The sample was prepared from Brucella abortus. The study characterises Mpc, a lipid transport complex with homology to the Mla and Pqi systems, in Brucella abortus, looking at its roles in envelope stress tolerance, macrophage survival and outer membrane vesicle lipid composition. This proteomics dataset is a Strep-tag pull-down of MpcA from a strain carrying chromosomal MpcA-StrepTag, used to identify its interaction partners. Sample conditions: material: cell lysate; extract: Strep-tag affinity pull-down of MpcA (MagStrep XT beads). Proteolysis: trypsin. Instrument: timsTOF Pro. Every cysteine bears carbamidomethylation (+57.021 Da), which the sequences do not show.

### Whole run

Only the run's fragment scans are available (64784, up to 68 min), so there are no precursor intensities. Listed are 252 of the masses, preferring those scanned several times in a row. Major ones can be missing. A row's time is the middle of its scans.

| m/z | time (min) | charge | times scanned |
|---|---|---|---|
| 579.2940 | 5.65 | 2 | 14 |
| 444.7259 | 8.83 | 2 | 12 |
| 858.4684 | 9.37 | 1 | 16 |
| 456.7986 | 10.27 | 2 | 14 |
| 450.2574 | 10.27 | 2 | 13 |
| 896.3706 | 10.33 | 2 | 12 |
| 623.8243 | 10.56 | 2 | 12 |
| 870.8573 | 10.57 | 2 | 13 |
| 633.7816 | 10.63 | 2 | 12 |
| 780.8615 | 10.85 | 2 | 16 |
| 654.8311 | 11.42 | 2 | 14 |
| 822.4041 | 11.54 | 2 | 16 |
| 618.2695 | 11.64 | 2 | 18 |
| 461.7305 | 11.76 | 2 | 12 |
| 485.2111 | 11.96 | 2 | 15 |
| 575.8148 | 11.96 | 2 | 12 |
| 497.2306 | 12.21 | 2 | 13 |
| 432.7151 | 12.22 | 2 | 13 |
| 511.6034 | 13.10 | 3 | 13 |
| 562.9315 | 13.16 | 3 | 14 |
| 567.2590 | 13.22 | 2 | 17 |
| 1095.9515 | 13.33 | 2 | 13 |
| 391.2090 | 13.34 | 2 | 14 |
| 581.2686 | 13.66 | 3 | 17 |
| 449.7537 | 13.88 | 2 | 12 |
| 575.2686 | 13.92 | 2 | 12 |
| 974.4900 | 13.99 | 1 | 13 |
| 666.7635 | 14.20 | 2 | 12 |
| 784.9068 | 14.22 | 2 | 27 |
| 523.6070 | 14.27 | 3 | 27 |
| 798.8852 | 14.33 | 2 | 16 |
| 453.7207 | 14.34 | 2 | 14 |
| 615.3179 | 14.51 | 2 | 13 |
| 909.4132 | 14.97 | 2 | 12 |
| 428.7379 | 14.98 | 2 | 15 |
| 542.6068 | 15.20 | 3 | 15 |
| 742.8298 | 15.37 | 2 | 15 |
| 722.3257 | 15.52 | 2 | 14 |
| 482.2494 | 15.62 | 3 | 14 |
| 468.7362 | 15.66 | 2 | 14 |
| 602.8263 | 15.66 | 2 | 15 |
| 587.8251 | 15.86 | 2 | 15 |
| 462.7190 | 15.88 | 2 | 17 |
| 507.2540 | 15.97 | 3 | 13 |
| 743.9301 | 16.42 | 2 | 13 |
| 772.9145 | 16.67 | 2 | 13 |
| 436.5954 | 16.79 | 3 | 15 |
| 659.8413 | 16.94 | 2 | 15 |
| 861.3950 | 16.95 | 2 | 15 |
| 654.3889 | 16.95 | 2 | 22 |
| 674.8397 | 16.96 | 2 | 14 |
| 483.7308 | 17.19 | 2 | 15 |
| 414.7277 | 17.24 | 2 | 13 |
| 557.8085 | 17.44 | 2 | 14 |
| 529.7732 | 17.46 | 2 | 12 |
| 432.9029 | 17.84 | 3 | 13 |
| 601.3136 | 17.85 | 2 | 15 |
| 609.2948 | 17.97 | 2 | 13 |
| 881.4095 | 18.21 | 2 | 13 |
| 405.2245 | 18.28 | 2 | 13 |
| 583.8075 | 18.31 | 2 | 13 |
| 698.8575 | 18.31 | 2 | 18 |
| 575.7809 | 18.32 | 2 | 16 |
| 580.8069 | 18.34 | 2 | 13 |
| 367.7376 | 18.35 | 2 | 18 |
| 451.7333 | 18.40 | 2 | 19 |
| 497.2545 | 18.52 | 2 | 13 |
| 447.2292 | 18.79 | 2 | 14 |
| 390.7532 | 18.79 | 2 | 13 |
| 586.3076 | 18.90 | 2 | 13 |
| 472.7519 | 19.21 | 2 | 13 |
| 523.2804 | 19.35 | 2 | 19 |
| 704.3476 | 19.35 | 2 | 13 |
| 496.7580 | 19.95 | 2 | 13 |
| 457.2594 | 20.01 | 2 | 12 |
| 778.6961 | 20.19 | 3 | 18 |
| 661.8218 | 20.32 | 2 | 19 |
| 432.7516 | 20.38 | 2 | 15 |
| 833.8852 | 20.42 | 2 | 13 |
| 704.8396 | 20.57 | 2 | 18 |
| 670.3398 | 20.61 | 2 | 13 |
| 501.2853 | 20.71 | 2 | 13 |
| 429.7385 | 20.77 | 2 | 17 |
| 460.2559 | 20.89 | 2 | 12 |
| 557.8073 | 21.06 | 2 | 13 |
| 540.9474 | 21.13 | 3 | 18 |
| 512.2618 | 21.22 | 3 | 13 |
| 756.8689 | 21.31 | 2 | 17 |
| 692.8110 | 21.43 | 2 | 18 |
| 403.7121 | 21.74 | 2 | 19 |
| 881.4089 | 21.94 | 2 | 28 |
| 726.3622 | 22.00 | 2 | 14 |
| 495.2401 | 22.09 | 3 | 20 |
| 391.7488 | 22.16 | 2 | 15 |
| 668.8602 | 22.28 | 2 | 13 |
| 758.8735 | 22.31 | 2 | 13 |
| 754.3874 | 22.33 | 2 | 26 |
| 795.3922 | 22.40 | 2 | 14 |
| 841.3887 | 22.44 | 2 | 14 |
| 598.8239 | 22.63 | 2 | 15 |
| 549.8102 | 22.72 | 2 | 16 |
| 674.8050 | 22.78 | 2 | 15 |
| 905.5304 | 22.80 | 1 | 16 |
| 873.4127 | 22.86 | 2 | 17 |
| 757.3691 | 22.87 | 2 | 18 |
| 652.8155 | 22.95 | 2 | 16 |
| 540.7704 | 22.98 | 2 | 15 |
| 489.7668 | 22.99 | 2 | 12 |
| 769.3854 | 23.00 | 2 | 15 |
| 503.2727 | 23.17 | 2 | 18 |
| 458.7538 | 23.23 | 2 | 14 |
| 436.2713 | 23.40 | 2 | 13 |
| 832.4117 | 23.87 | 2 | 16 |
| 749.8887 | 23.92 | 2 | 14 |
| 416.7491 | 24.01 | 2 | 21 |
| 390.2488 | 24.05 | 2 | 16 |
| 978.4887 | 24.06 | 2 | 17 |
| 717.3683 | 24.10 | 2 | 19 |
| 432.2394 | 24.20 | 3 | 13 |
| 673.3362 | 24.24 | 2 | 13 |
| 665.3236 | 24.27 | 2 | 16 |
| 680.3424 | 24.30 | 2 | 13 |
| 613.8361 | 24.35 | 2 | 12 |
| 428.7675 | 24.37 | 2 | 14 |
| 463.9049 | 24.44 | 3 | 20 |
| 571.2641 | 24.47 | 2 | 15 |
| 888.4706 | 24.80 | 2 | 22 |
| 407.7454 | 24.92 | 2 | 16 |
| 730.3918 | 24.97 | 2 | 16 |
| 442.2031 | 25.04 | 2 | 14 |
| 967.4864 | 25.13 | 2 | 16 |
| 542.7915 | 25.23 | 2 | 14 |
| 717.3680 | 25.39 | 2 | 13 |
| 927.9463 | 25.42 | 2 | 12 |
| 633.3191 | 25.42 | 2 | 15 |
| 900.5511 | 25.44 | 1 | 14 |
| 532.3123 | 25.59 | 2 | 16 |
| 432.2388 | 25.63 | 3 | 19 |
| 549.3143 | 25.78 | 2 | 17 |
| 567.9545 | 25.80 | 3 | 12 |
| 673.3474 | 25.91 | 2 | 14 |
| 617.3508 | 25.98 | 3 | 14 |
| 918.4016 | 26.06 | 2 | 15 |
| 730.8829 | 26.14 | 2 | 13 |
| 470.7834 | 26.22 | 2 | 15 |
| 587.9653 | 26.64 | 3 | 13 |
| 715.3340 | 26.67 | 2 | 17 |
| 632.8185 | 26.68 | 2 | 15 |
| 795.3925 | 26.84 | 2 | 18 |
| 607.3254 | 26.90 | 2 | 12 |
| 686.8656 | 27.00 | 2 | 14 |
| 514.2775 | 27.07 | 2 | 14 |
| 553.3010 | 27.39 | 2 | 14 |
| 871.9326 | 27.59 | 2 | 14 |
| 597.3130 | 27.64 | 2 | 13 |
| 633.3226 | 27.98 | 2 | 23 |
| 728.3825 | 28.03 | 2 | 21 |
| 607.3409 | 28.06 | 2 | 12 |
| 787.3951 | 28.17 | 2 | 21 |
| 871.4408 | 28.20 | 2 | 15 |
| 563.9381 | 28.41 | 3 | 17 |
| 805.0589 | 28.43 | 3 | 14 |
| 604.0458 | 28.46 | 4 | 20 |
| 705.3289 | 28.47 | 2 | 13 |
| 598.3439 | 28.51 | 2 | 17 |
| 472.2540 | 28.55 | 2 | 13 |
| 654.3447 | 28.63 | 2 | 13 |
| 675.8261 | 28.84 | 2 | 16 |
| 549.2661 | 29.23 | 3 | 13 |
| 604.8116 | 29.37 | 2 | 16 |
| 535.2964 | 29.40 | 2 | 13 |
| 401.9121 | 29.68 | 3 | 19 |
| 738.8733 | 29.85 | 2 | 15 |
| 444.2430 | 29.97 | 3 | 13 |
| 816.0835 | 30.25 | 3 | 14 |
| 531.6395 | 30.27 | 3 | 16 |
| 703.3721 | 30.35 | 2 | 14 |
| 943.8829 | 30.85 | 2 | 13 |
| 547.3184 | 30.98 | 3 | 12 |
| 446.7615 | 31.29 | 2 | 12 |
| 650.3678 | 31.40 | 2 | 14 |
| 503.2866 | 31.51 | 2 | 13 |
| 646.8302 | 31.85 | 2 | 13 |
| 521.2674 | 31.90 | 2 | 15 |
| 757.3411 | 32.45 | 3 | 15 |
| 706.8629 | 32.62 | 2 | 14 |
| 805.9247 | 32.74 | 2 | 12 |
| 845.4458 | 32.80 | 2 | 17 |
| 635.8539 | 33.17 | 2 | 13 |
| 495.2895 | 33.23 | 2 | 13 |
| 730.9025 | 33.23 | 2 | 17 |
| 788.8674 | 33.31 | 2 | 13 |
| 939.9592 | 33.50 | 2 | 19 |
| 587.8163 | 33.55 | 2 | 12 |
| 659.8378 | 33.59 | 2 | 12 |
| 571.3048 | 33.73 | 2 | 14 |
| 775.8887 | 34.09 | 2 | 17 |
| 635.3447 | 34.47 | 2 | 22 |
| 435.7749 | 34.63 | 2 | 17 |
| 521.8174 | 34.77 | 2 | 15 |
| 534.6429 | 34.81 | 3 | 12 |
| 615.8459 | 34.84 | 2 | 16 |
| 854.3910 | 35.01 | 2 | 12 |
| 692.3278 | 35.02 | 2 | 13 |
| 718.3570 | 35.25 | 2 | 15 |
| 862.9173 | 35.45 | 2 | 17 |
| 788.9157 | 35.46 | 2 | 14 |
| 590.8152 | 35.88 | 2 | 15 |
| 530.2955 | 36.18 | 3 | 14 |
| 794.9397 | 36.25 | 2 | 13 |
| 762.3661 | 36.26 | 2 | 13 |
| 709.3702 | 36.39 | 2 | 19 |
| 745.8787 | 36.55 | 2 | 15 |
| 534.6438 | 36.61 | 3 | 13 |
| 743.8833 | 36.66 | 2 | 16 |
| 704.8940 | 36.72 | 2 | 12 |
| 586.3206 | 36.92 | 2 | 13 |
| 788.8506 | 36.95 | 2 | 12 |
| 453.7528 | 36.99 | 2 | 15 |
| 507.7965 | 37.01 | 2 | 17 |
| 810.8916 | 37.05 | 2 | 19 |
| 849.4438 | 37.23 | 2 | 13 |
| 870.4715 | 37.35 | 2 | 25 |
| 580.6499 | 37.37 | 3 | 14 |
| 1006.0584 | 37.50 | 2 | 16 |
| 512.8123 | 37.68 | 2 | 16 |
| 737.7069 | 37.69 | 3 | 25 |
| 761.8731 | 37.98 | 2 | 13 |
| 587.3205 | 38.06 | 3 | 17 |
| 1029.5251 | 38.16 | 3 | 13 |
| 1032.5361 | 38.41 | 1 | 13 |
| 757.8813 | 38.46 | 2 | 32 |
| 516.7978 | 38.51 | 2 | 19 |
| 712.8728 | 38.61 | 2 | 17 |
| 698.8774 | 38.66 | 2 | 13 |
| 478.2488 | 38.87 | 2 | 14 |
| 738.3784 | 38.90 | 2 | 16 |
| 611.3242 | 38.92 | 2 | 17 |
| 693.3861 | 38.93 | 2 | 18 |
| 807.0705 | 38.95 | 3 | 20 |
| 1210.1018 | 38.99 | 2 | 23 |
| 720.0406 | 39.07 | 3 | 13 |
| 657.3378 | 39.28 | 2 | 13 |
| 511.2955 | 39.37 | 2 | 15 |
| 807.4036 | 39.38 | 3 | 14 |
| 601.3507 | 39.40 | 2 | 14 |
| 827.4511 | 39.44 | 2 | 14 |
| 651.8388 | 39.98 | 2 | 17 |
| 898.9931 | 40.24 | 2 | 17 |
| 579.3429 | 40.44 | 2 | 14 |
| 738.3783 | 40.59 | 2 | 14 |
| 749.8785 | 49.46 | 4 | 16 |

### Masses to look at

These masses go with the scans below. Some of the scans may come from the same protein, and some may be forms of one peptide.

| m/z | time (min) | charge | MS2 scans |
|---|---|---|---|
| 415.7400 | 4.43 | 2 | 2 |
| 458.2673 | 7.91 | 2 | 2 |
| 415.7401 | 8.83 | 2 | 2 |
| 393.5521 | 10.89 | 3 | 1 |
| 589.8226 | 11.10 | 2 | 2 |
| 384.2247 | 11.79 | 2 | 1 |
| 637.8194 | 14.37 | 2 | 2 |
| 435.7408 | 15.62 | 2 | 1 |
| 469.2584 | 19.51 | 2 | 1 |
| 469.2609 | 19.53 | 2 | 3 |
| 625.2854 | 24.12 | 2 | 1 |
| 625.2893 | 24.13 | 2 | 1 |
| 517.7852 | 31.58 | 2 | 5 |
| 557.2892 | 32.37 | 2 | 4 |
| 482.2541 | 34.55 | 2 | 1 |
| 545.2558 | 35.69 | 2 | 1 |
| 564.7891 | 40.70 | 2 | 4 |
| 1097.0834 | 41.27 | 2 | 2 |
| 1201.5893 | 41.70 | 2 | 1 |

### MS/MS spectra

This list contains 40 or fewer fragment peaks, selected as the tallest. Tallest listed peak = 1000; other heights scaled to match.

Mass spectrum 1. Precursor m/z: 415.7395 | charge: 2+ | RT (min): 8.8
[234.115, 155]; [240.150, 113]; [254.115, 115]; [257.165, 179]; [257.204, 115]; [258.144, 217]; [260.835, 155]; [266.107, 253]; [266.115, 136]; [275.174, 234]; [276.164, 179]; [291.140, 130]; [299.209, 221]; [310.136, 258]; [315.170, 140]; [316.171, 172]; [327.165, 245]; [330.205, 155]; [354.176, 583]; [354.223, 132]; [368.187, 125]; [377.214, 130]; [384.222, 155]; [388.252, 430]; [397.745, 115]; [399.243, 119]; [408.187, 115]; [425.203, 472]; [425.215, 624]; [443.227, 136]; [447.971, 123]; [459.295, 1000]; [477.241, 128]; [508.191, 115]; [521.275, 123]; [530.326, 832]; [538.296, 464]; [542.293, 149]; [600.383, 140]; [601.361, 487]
Marked peaks:
mz,ion
258.144,y2-NH3
275.174,y2
354.176,b4-H2O
384.222,int AAIQ
388.252,y3
425.215,b5-H2O
443.227,b5
459.295,y4
530.326,y5
538.296,b6-H2O
601.361,y6
Call: QTAAAIQK - almost certain, 99%
Source protein: Hypothetical 7-alpha-hydroxysteroid dehydrogenase (BruAb1_1605, Q57BQ6)

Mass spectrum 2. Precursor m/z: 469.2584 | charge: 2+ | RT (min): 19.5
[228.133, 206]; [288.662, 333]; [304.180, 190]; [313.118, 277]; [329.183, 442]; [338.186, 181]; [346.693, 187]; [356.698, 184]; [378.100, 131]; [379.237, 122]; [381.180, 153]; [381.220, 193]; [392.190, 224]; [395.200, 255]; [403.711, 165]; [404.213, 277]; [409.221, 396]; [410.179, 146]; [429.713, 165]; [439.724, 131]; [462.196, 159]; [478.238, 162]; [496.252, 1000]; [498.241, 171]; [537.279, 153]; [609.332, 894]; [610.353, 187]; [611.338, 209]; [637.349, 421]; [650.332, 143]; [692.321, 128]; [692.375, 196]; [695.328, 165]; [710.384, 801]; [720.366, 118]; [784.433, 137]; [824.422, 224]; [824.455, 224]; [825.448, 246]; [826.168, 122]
Marked peaks:
mz,ion
228.133,b2
329.183,b3
338.186,y2
346.693,y6-H2O++
392.190,y3-NH3
403.711,y7-H2O++
409.221,y3
478.238,y4-H2O
496.252,y4
609.332,y5
692.375,y6-H2O
710.384,y6
824.422,y7
Call: LNTISAYR - almost certain, 99%
Source protein: Hypothetical 7-alpha-hydroxysteroid dehydrogenase (BruAb1_1605, Q57BQ6)

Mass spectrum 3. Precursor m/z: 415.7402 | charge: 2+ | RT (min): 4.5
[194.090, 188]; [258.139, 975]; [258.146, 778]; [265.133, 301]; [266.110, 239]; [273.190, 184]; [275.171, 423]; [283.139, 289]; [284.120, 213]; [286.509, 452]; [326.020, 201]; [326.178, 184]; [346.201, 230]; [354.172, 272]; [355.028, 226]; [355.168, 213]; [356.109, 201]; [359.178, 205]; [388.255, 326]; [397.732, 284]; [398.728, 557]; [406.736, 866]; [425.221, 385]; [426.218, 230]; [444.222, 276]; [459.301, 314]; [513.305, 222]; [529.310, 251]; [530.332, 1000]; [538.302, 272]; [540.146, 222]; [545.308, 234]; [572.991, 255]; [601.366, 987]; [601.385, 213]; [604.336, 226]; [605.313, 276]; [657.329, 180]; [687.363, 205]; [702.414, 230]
The same precursor as scan 1, but 4 min earlier. Shared peaks include scan 1's y2, y3, y5 and y6.
Marked peaks:
mz,ion
258.146,y2-NH3
275.171,y2
283.139,b3-H2O
284.120,b3-NH3
388.255,y3
406.736,precursor-H2O++
513.305,y5-NH3
530.332,y5
538.302,b6-H2O
601.366,y6
702.414,y7
Call: QTAAAIQK - almost certain, 99%
Source protein: Hypothetical 7-alpha-hydroxysteroid dehydrogenase (BruAb1_1605, Q57BQ6)

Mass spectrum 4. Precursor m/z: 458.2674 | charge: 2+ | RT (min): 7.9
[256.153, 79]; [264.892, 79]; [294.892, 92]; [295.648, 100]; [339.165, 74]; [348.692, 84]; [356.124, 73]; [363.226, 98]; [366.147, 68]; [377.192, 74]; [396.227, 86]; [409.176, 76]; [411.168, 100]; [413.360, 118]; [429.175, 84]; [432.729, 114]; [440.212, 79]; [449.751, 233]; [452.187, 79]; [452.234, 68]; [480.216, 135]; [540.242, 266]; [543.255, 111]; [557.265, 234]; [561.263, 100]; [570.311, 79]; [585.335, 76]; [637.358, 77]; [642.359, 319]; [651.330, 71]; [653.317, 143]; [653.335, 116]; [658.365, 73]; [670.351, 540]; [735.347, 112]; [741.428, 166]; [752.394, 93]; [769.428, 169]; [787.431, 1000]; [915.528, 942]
Marked peaks:
mz,ion
429.175,int GQEN
449.751,precursor-NH3++
540.242,b5-NH3
557.265,b5
585.335,y5-NH3
642.359,a6
653.317,b6-NH3
670.351,b6
741.428,a7
752.394,b7-NH3
769.428,b7
787.431,y7
915.528,precursor
Call: KGQENLVK - almost certain, 98%
Source protein: Hypothetical transglycolase (BruAb1_1443, Q57C61)

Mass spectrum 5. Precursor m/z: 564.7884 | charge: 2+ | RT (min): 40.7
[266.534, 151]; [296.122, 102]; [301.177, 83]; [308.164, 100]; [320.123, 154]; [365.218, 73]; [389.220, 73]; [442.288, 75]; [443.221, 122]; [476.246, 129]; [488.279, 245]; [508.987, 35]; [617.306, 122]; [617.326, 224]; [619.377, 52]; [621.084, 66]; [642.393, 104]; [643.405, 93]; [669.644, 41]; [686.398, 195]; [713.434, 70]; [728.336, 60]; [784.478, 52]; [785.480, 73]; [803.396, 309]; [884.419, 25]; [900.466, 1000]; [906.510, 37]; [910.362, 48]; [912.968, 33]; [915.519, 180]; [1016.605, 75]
Marked peaks:
mz,ion
308.164,b3-H2O
488.279,y4
617.326,y5
803.396,y6
900.466,y7
Call: DLPWEEAIR - almost certain, 99%
Source protein: Hypothetical transglycolase (BruAb1_1443, Q57C61)

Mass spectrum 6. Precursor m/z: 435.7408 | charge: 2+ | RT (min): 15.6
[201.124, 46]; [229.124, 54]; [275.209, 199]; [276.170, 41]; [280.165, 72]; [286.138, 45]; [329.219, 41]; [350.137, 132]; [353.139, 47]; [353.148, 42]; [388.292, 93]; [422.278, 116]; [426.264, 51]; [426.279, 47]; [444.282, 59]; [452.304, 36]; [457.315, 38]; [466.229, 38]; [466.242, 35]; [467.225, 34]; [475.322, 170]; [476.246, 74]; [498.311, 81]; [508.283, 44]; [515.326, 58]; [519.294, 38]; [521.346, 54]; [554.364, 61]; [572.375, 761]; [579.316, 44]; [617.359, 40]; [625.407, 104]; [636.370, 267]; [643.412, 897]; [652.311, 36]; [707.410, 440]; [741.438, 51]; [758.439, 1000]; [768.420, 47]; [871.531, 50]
Marked peaks:
mz,ion
275.209,y2
350.137,b3
422.278,y3
521.346,y4
636.370,y5
707.410,y6
Call: YADVFKK - almost certain, 99%
Source protein: Hypothetical transglycolase (BruAb1_1443, Q57C61)
Probable second peptide in the scan: LDAPSLKK (2+), giving y3 388.292, y5 572.375, y6 643.412, y7 758.439

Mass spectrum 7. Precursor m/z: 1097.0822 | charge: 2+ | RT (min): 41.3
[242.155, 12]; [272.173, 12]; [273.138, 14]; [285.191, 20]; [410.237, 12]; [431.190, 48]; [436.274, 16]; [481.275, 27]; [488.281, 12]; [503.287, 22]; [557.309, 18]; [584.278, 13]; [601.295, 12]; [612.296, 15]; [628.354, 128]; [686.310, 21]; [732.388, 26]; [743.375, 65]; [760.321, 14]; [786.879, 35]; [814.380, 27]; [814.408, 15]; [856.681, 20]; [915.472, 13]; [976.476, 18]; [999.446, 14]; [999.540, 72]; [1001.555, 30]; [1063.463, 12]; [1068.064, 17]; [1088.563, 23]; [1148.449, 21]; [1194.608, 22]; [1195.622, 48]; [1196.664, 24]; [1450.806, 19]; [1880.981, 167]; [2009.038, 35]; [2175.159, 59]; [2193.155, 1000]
Marked peaks:
mz,ion
242.155,b3
410.237,b5
481.275,b6
503.287,y4
628.354,b7
732.388,y6
743.375,b8
999.540,y9
1088.563,precursor-NH3++
1194.608,b13
1450.806,y14
1880.981,y18
2009.038,y20
2193.155,precursor
Call: LAGAPAFDPGTPVPGLTQDQLK - highly likely, 90%
Source protein: Hypothetical transglycolase (BruAb1_1443, Q57C61)

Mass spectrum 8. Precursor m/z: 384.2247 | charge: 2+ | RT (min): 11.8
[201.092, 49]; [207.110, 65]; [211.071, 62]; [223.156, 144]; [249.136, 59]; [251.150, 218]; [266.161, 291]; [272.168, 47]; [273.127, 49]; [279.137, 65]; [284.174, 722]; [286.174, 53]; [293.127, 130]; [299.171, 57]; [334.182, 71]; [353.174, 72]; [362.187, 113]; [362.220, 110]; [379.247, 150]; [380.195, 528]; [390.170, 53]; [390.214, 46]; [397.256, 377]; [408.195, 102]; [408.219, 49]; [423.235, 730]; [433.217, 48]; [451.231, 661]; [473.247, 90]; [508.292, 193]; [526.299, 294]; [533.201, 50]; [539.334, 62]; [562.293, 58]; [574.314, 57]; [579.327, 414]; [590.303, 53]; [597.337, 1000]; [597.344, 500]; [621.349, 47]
Marked peaks:
mz,ion
266.161,y2-H2O
284.174,y2
299.171,y5++
379.247,y3-H2O
380.195,int ELH
397.256,y3
451.231,int AELH
508.292,y4-H2O
526.299,y4
579.327,y5-H2O
597.337,y5
Call: GIAELHK - highly likely, 95%
Source protein: Hypothetical transglycolase (BruAb1_1443, Q57C61)

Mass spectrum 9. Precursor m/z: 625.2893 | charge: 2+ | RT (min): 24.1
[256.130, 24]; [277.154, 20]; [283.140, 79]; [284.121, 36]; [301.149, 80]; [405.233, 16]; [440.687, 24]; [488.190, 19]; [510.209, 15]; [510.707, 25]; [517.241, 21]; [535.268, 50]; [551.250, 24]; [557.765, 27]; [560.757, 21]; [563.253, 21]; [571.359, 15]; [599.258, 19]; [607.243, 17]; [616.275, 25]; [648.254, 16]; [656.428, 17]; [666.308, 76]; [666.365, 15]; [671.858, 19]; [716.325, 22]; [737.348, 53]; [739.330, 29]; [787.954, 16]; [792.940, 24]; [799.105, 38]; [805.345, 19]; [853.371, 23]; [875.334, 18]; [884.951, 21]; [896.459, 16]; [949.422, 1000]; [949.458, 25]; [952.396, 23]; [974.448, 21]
Marked peaks:
mz,ion
283.140,b3-H2O
284.121,b3-NH3
301.149,b3
535.268,y5
616.275,precursor-H2O++
666.308,y6
737.348,y7
949.422,y9
Call: NSVPDAMMTAGR - highly likely, 90%
Source protein: Hypothetical transglycolase (BruAb1_1443, Q57C61)

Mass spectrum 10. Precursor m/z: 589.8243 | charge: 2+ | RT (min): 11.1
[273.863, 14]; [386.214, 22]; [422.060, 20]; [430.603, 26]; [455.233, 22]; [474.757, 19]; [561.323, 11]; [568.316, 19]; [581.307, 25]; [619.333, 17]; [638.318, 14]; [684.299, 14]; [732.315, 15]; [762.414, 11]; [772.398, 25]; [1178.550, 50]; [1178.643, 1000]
Marked peaks:
mz,ion
455.233,y8++
581.307,precursor-NH3++
619.333,b5
772.398,y7
1178.643,precursor
Call: LRHPDNLTGR - highly likely, 90%
Source protein: Hypothetical 7-alpha-hydroxysteroid dehydrogenase (BruAb1_1605, Q57BQ6)

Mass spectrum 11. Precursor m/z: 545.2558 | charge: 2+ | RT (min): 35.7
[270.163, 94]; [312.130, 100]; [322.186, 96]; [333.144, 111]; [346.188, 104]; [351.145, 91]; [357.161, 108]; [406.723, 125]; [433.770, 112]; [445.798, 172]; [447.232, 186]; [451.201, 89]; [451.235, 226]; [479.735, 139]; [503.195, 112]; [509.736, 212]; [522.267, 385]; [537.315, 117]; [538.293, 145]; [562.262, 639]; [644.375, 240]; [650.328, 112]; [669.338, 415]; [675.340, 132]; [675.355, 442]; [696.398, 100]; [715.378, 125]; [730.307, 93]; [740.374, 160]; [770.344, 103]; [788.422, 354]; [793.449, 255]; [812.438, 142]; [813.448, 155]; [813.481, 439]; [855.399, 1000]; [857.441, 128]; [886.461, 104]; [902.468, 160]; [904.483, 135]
Marked peaks:
mz,ion
322.186,y2
451.235,y3
509.736,y8++
522.267,y4
669.338,y5
740.374,y6
855.399,y7
Call: AYDAFAEFR - almost certain, 99%
Source protein: Hypothetical 7-alpha-hydroxysteroid dehydrogenase (BruAb1_1605, Q57BQ6)
Probable second peptide in the scan: WNILDTGNR (2+), giving y4 447.232, y5 562.262, y6 675.340, y8 902.468

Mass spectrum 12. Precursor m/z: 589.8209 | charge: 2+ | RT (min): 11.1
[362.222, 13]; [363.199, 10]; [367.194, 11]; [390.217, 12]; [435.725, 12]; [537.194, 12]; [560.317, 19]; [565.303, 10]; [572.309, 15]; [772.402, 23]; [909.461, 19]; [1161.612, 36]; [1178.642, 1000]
Marked peaks:
mz,ion
367.194,b6++
560.317,y5
772.402,y7
909.461,y8
1178.642,precursor
Call: LRHPDNLTGR - highly likely, 90%
Source protein: Hypothetical 7-alpha-hydroxysteroid dehydrogenase (BruAb1_1605, Q57BQ6)

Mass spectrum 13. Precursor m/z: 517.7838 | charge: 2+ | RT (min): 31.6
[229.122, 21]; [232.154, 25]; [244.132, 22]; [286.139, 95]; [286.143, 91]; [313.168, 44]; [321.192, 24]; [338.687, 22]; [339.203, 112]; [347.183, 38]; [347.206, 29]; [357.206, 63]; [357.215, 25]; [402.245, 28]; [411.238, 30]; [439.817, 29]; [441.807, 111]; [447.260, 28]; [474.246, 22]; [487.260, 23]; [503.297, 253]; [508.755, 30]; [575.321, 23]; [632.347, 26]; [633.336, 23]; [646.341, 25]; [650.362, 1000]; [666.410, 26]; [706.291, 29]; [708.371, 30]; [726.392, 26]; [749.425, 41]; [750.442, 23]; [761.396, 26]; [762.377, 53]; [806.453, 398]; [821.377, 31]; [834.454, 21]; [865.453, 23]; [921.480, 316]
Marked peaks:
mz,ion
229.122,b2
286.139,b3
347.206,y3
503.297,y5
632.347,y6-H2O
633.336,y6-NH3
650.362,y6
749.425,y7
806.453,y8
921.480,y9
Call: IDGVFGVATR - almost certain, 99%
Source protein: Hypothetical transglycolase (BruAb1_1443, Q57C61)

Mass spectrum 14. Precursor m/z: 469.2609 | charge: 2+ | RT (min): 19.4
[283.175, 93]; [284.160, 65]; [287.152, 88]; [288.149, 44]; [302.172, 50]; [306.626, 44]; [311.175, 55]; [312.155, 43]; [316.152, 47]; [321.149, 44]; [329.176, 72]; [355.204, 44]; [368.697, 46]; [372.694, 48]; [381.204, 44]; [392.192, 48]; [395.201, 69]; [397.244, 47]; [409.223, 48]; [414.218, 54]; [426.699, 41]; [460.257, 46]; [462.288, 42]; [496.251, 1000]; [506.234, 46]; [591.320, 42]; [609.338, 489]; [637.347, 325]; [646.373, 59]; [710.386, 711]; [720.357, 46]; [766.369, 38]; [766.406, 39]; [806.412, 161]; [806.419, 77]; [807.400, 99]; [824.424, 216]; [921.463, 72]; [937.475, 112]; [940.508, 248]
The same precursor as scan 2 and at about the same time. The peaks in common include scan 2's b3, y3, y4, y5, y6 and y7.
Marked peaks:
mz,ion
284.160,int TIS-H2O
302.172,int TIS
311.175,b3-H2O
312.155,b3-NH3
321.149,y2-NH3
329.176,b3
392.192,y3-NH3
409.223,y3
460.257,precursor-H2O++
496.251,y4
591.320,y5-H2O
609.338,y5
710.386,y6
806.419,y7-H2O
807.400,y7-NH3
824.424,y7
Call: LNTISAYR - almost certain, 99%
Source protein: Hypothetical 7-alpha-hydroxysteroid dehydrogenase (BruAb1_1605, Q57BQ6)

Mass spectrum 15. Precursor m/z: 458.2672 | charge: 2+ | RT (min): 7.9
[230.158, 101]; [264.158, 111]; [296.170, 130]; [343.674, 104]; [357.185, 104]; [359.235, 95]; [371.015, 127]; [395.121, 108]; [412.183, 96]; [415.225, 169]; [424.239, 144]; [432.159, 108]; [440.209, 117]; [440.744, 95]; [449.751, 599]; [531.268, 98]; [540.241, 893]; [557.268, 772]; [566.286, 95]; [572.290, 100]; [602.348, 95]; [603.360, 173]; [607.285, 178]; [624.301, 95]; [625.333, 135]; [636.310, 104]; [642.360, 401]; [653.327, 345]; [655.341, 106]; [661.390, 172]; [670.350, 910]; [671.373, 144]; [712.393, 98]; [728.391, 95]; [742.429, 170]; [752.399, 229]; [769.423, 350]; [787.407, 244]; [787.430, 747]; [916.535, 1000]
The same precursor as scan 4 and at about the same time. Recurring here: that scan's b5, b6, b7 and y7.
Marked peaks:
mz,ion
296.170,b3-H2O
449.751,precursor-NH3++
540.241,b5-NH3
557.268,b5
602.348,y5
642.360,a6
653.327,b6-NH3
670.350,b6
712.393,y6-H2O
752.399,b7-NH3
769.423,b7
787.430,y7
Call: KGQENLVK - almost certain, 99%
Source protein: Hypothetical transglycolase (BruAb1_1443, Q57C61)

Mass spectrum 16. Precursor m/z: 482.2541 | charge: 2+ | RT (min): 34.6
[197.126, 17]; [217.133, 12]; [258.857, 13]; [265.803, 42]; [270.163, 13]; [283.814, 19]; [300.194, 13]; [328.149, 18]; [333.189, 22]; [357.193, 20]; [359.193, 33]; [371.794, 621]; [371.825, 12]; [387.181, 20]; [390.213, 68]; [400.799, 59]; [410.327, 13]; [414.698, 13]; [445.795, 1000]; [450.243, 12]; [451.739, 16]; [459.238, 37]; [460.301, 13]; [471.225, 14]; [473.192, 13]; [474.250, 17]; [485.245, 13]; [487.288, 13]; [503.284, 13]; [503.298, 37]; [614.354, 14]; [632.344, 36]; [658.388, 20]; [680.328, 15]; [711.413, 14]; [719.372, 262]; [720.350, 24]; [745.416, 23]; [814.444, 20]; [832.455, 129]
Marked peaks:
mz,ion
333.189,y2
357.193,int LGW
390.213,y3
503.298,y4
632.344,y5
719.372,y6
814.444,y7-H2O
832.455,y7
Call: MLSELGWK - almost certain, 99%
Source protein: Hypothetical transglycolase (BruAb1_1443, Q57C61)

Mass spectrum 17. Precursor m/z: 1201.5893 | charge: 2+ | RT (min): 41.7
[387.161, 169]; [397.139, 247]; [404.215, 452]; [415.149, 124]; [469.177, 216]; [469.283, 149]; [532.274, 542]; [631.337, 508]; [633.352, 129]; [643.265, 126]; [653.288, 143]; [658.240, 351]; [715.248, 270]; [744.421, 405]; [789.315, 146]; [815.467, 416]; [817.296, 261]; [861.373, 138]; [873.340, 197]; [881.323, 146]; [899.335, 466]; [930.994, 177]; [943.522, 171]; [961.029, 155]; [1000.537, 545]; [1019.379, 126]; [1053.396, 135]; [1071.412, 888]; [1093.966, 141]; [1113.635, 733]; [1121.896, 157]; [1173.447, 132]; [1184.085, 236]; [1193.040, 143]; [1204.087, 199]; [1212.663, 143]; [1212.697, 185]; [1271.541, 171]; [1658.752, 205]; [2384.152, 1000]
Marked peaks: no assignments
Call: no reliable match

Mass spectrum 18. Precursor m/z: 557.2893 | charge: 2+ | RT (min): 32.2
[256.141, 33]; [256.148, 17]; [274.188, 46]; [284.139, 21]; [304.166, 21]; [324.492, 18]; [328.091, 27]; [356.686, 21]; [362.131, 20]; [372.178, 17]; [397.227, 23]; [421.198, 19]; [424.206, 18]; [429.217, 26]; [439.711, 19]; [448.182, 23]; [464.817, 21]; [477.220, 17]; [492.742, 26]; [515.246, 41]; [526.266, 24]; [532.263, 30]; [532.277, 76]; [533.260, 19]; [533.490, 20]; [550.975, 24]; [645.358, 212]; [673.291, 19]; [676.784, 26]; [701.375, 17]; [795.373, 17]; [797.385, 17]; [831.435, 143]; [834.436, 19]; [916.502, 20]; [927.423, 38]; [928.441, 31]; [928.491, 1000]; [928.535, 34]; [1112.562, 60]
Marked peaks:
mz,ion
274.188,y2
284.139,int PW
372.178,int LEE
397.227,int PWL
429.217,int WLE
515.246,y4-NH3
526.266,int PWLE
532.277,y4
645.358,y5
831.435,y6
928.491,y7
Call: GQPWLEEVR - almost certain, 99%
Source protein: Hypothetical transglycolase (BruAb1_1443, Q57C61)

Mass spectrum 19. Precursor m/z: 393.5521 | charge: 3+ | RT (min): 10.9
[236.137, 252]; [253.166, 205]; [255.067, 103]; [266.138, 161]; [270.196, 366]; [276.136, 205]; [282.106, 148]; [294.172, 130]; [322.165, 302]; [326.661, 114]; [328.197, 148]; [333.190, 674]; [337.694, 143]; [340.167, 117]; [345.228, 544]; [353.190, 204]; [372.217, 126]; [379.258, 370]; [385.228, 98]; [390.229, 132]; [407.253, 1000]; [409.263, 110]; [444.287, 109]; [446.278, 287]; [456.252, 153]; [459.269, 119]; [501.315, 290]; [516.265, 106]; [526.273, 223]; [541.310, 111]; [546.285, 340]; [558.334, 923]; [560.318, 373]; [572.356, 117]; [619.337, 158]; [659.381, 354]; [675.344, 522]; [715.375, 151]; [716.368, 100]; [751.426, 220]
Marked peaks:
mz,ion
253.166,b2-NH3
270.196,b2
333.190,y3
379.258,a3
390.229,b3-NH3
407.253,b3
446.278,y4
560.318,y5
619.337,b5
675.344,y6
715.375,b6-H2O
Call: LRHPDNLTGR - almost certain, 99%
Source protein: Hypothetical 7-alpha-hydroxysteroid dehydrogenase (BruAb1_1605, Q57BQ6)

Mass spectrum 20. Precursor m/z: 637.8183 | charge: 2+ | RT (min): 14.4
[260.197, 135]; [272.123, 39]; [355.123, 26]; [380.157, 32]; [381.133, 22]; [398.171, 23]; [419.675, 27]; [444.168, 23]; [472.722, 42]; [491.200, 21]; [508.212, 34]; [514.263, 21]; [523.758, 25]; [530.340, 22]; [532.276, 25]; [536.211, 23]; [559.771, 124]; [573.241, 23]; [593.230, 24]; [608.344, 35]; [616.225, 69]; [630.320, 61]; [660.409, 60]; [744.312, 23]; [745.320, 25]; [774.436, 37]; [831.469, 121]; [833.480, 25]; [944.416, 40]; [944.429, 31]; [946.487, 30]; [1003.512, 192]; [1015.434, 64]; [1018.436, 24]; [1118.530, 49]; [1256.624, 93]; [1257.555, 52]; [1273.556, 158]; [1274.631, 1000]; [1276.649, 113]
Marked peaks:
mz,ion
260.197,y2
272.123,b3
444.168,b5
508.212,b11++
559.771,y11++
616.225,b7
774.436,y7
831.469,y8
946.487,y9
1003.512,y10
1015.434,b11
1118.530,y11
1274.631,precursor
Call: GVDGDGDGKVDLK - almost certain, 99%
Source protein: Hypothetical transglycolase (BruAb1_1443, Q57C61)

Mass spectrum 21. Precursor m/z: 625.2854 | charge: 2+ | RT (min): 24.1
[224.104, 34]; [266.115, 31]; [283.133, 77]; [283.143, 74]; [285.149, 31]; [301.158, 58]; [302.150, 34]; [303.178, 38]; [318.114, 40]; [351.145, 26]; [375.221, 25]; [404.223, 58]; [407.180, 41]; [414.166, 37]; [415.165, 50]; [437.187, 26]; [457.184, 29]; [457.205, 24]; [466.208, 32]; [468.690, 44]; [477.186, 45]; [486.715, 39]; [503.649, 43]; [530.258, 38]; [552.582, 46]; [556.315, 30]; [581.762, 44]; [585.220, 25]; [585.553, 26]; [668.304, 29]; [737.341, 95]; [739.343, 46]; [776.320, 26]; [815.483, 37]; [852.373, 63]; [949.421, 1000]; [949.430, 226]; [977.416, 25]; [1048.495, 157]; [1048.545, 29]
Marked peaks:
mz,ion
283.143,b3-H2O
303.178,y3
318.114,int DAM
404.223,y4
415.165,int PDAM
466.208,y9-H2O++
737.341,y7
852.373,y8
949.421,y9
1048.495,y10
Call: NSVPDAMMTAGR - almost certain, 99%
Source protein: Hypothetical transglycolase (BruAb1_1443, Q57C61)

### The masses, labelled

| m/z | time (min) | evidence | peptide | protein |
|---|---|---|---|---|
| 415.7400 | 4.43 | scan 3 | QTAAAIQK | Hypothetical 7-alpha-hydroxysteroid dehydrogenase (Q57BQ6) |
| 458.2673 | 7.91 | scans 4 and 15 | KGQENLVK | Hypothetical transglycolase (Q57C61) |
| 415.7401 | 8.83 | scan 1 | QTAAAIQK | Hypothetical 7-alpha-hydroxysteroid dehydrogenase (Q57BQ6) |
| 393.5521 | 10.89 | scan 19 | LRHPDNLTGR | Hypothetical 7-alpha-hydroxysteroid dehydrogenase (Q57BQ6) |
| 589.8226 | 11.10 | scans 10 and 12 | LRHPDNLTGR | Hypothetical 7-alpha-hydroxysteroid dehydrogenase (Q57BQ6) |
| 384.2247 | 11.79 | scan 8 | GIAELHK | Hypothetical transglycolase (Q57C61) |
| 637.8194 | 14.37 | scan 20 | GVDGDGDGKVDLK | Hypothetical transglycolase (Q57C61) |
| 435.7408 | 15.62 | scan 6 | YADVFKK | Hypothetical transglycolase (Q57C61) |
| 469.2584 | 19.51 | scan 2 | LNTISAYR | Hypothetical 7-alpha-hydroxysteroid dehydrogenase (Q57BQ6) |
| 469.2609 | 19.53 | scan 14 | LNTISAYR | Hypothetical 7-alpha-hydroxysteroid dehydrogenase (Q57BQ6) |
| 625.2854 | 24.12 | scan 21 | NSVPDAMMTAGR | Hypothetical transglycolase (Q57C61) |
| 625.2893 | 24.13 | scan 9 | NSVPDAMMTAGR | Hypothetical transglycolase (Q57C61) |
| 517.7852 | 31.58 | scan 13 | IDGVFGVATR | Hypothetical transglycolase (Q57C61) |
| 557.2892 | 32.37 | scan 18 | GQPWLEEVR | Hypothetical transglycolase (Q57C61) |
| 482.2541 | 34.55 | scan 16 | MLSELGWK | Hypothetical transglycolase (Q57C61) |
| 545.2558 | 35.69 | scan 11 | AYDAFAEFR | Hypothetical 7-alpha-hydroxysteroid dehydrogenase (Q57BQ6) |
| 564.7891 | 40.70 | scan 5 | DLPWEEAIR | Hypothetical transglycolase (Q57C61) |
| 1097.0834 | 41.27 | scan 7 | LAGAPAFDPGTPVPGLTQDQLK | Hypothetical transglycolase (Q57C61) |
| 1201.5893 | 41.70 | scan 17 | unassigned | - |

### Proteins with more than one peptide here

- Scans 1, 2, 3, 10, 11, 12, 14 and 19: 4 peptides of Hypothetical 7-alpha-hydroxysteroid dehydrogenase (BruAb1_1605, Q57BQ6). These scans cover residues 2-10, 52-59, 122-129 and 214-223 of its 264 residues.
- Scans 4, 5, 6, 7, 8, 9, 13, 15, 16, 18, 20 and 21: 10 peptides of Hypothetical transglycolase (BruAb1_1443, Q57C61). These scans cover residues 68-74, 110-124, 214-246, 248-256, 260-268, 338-359 and 375-384 of its 410 residues.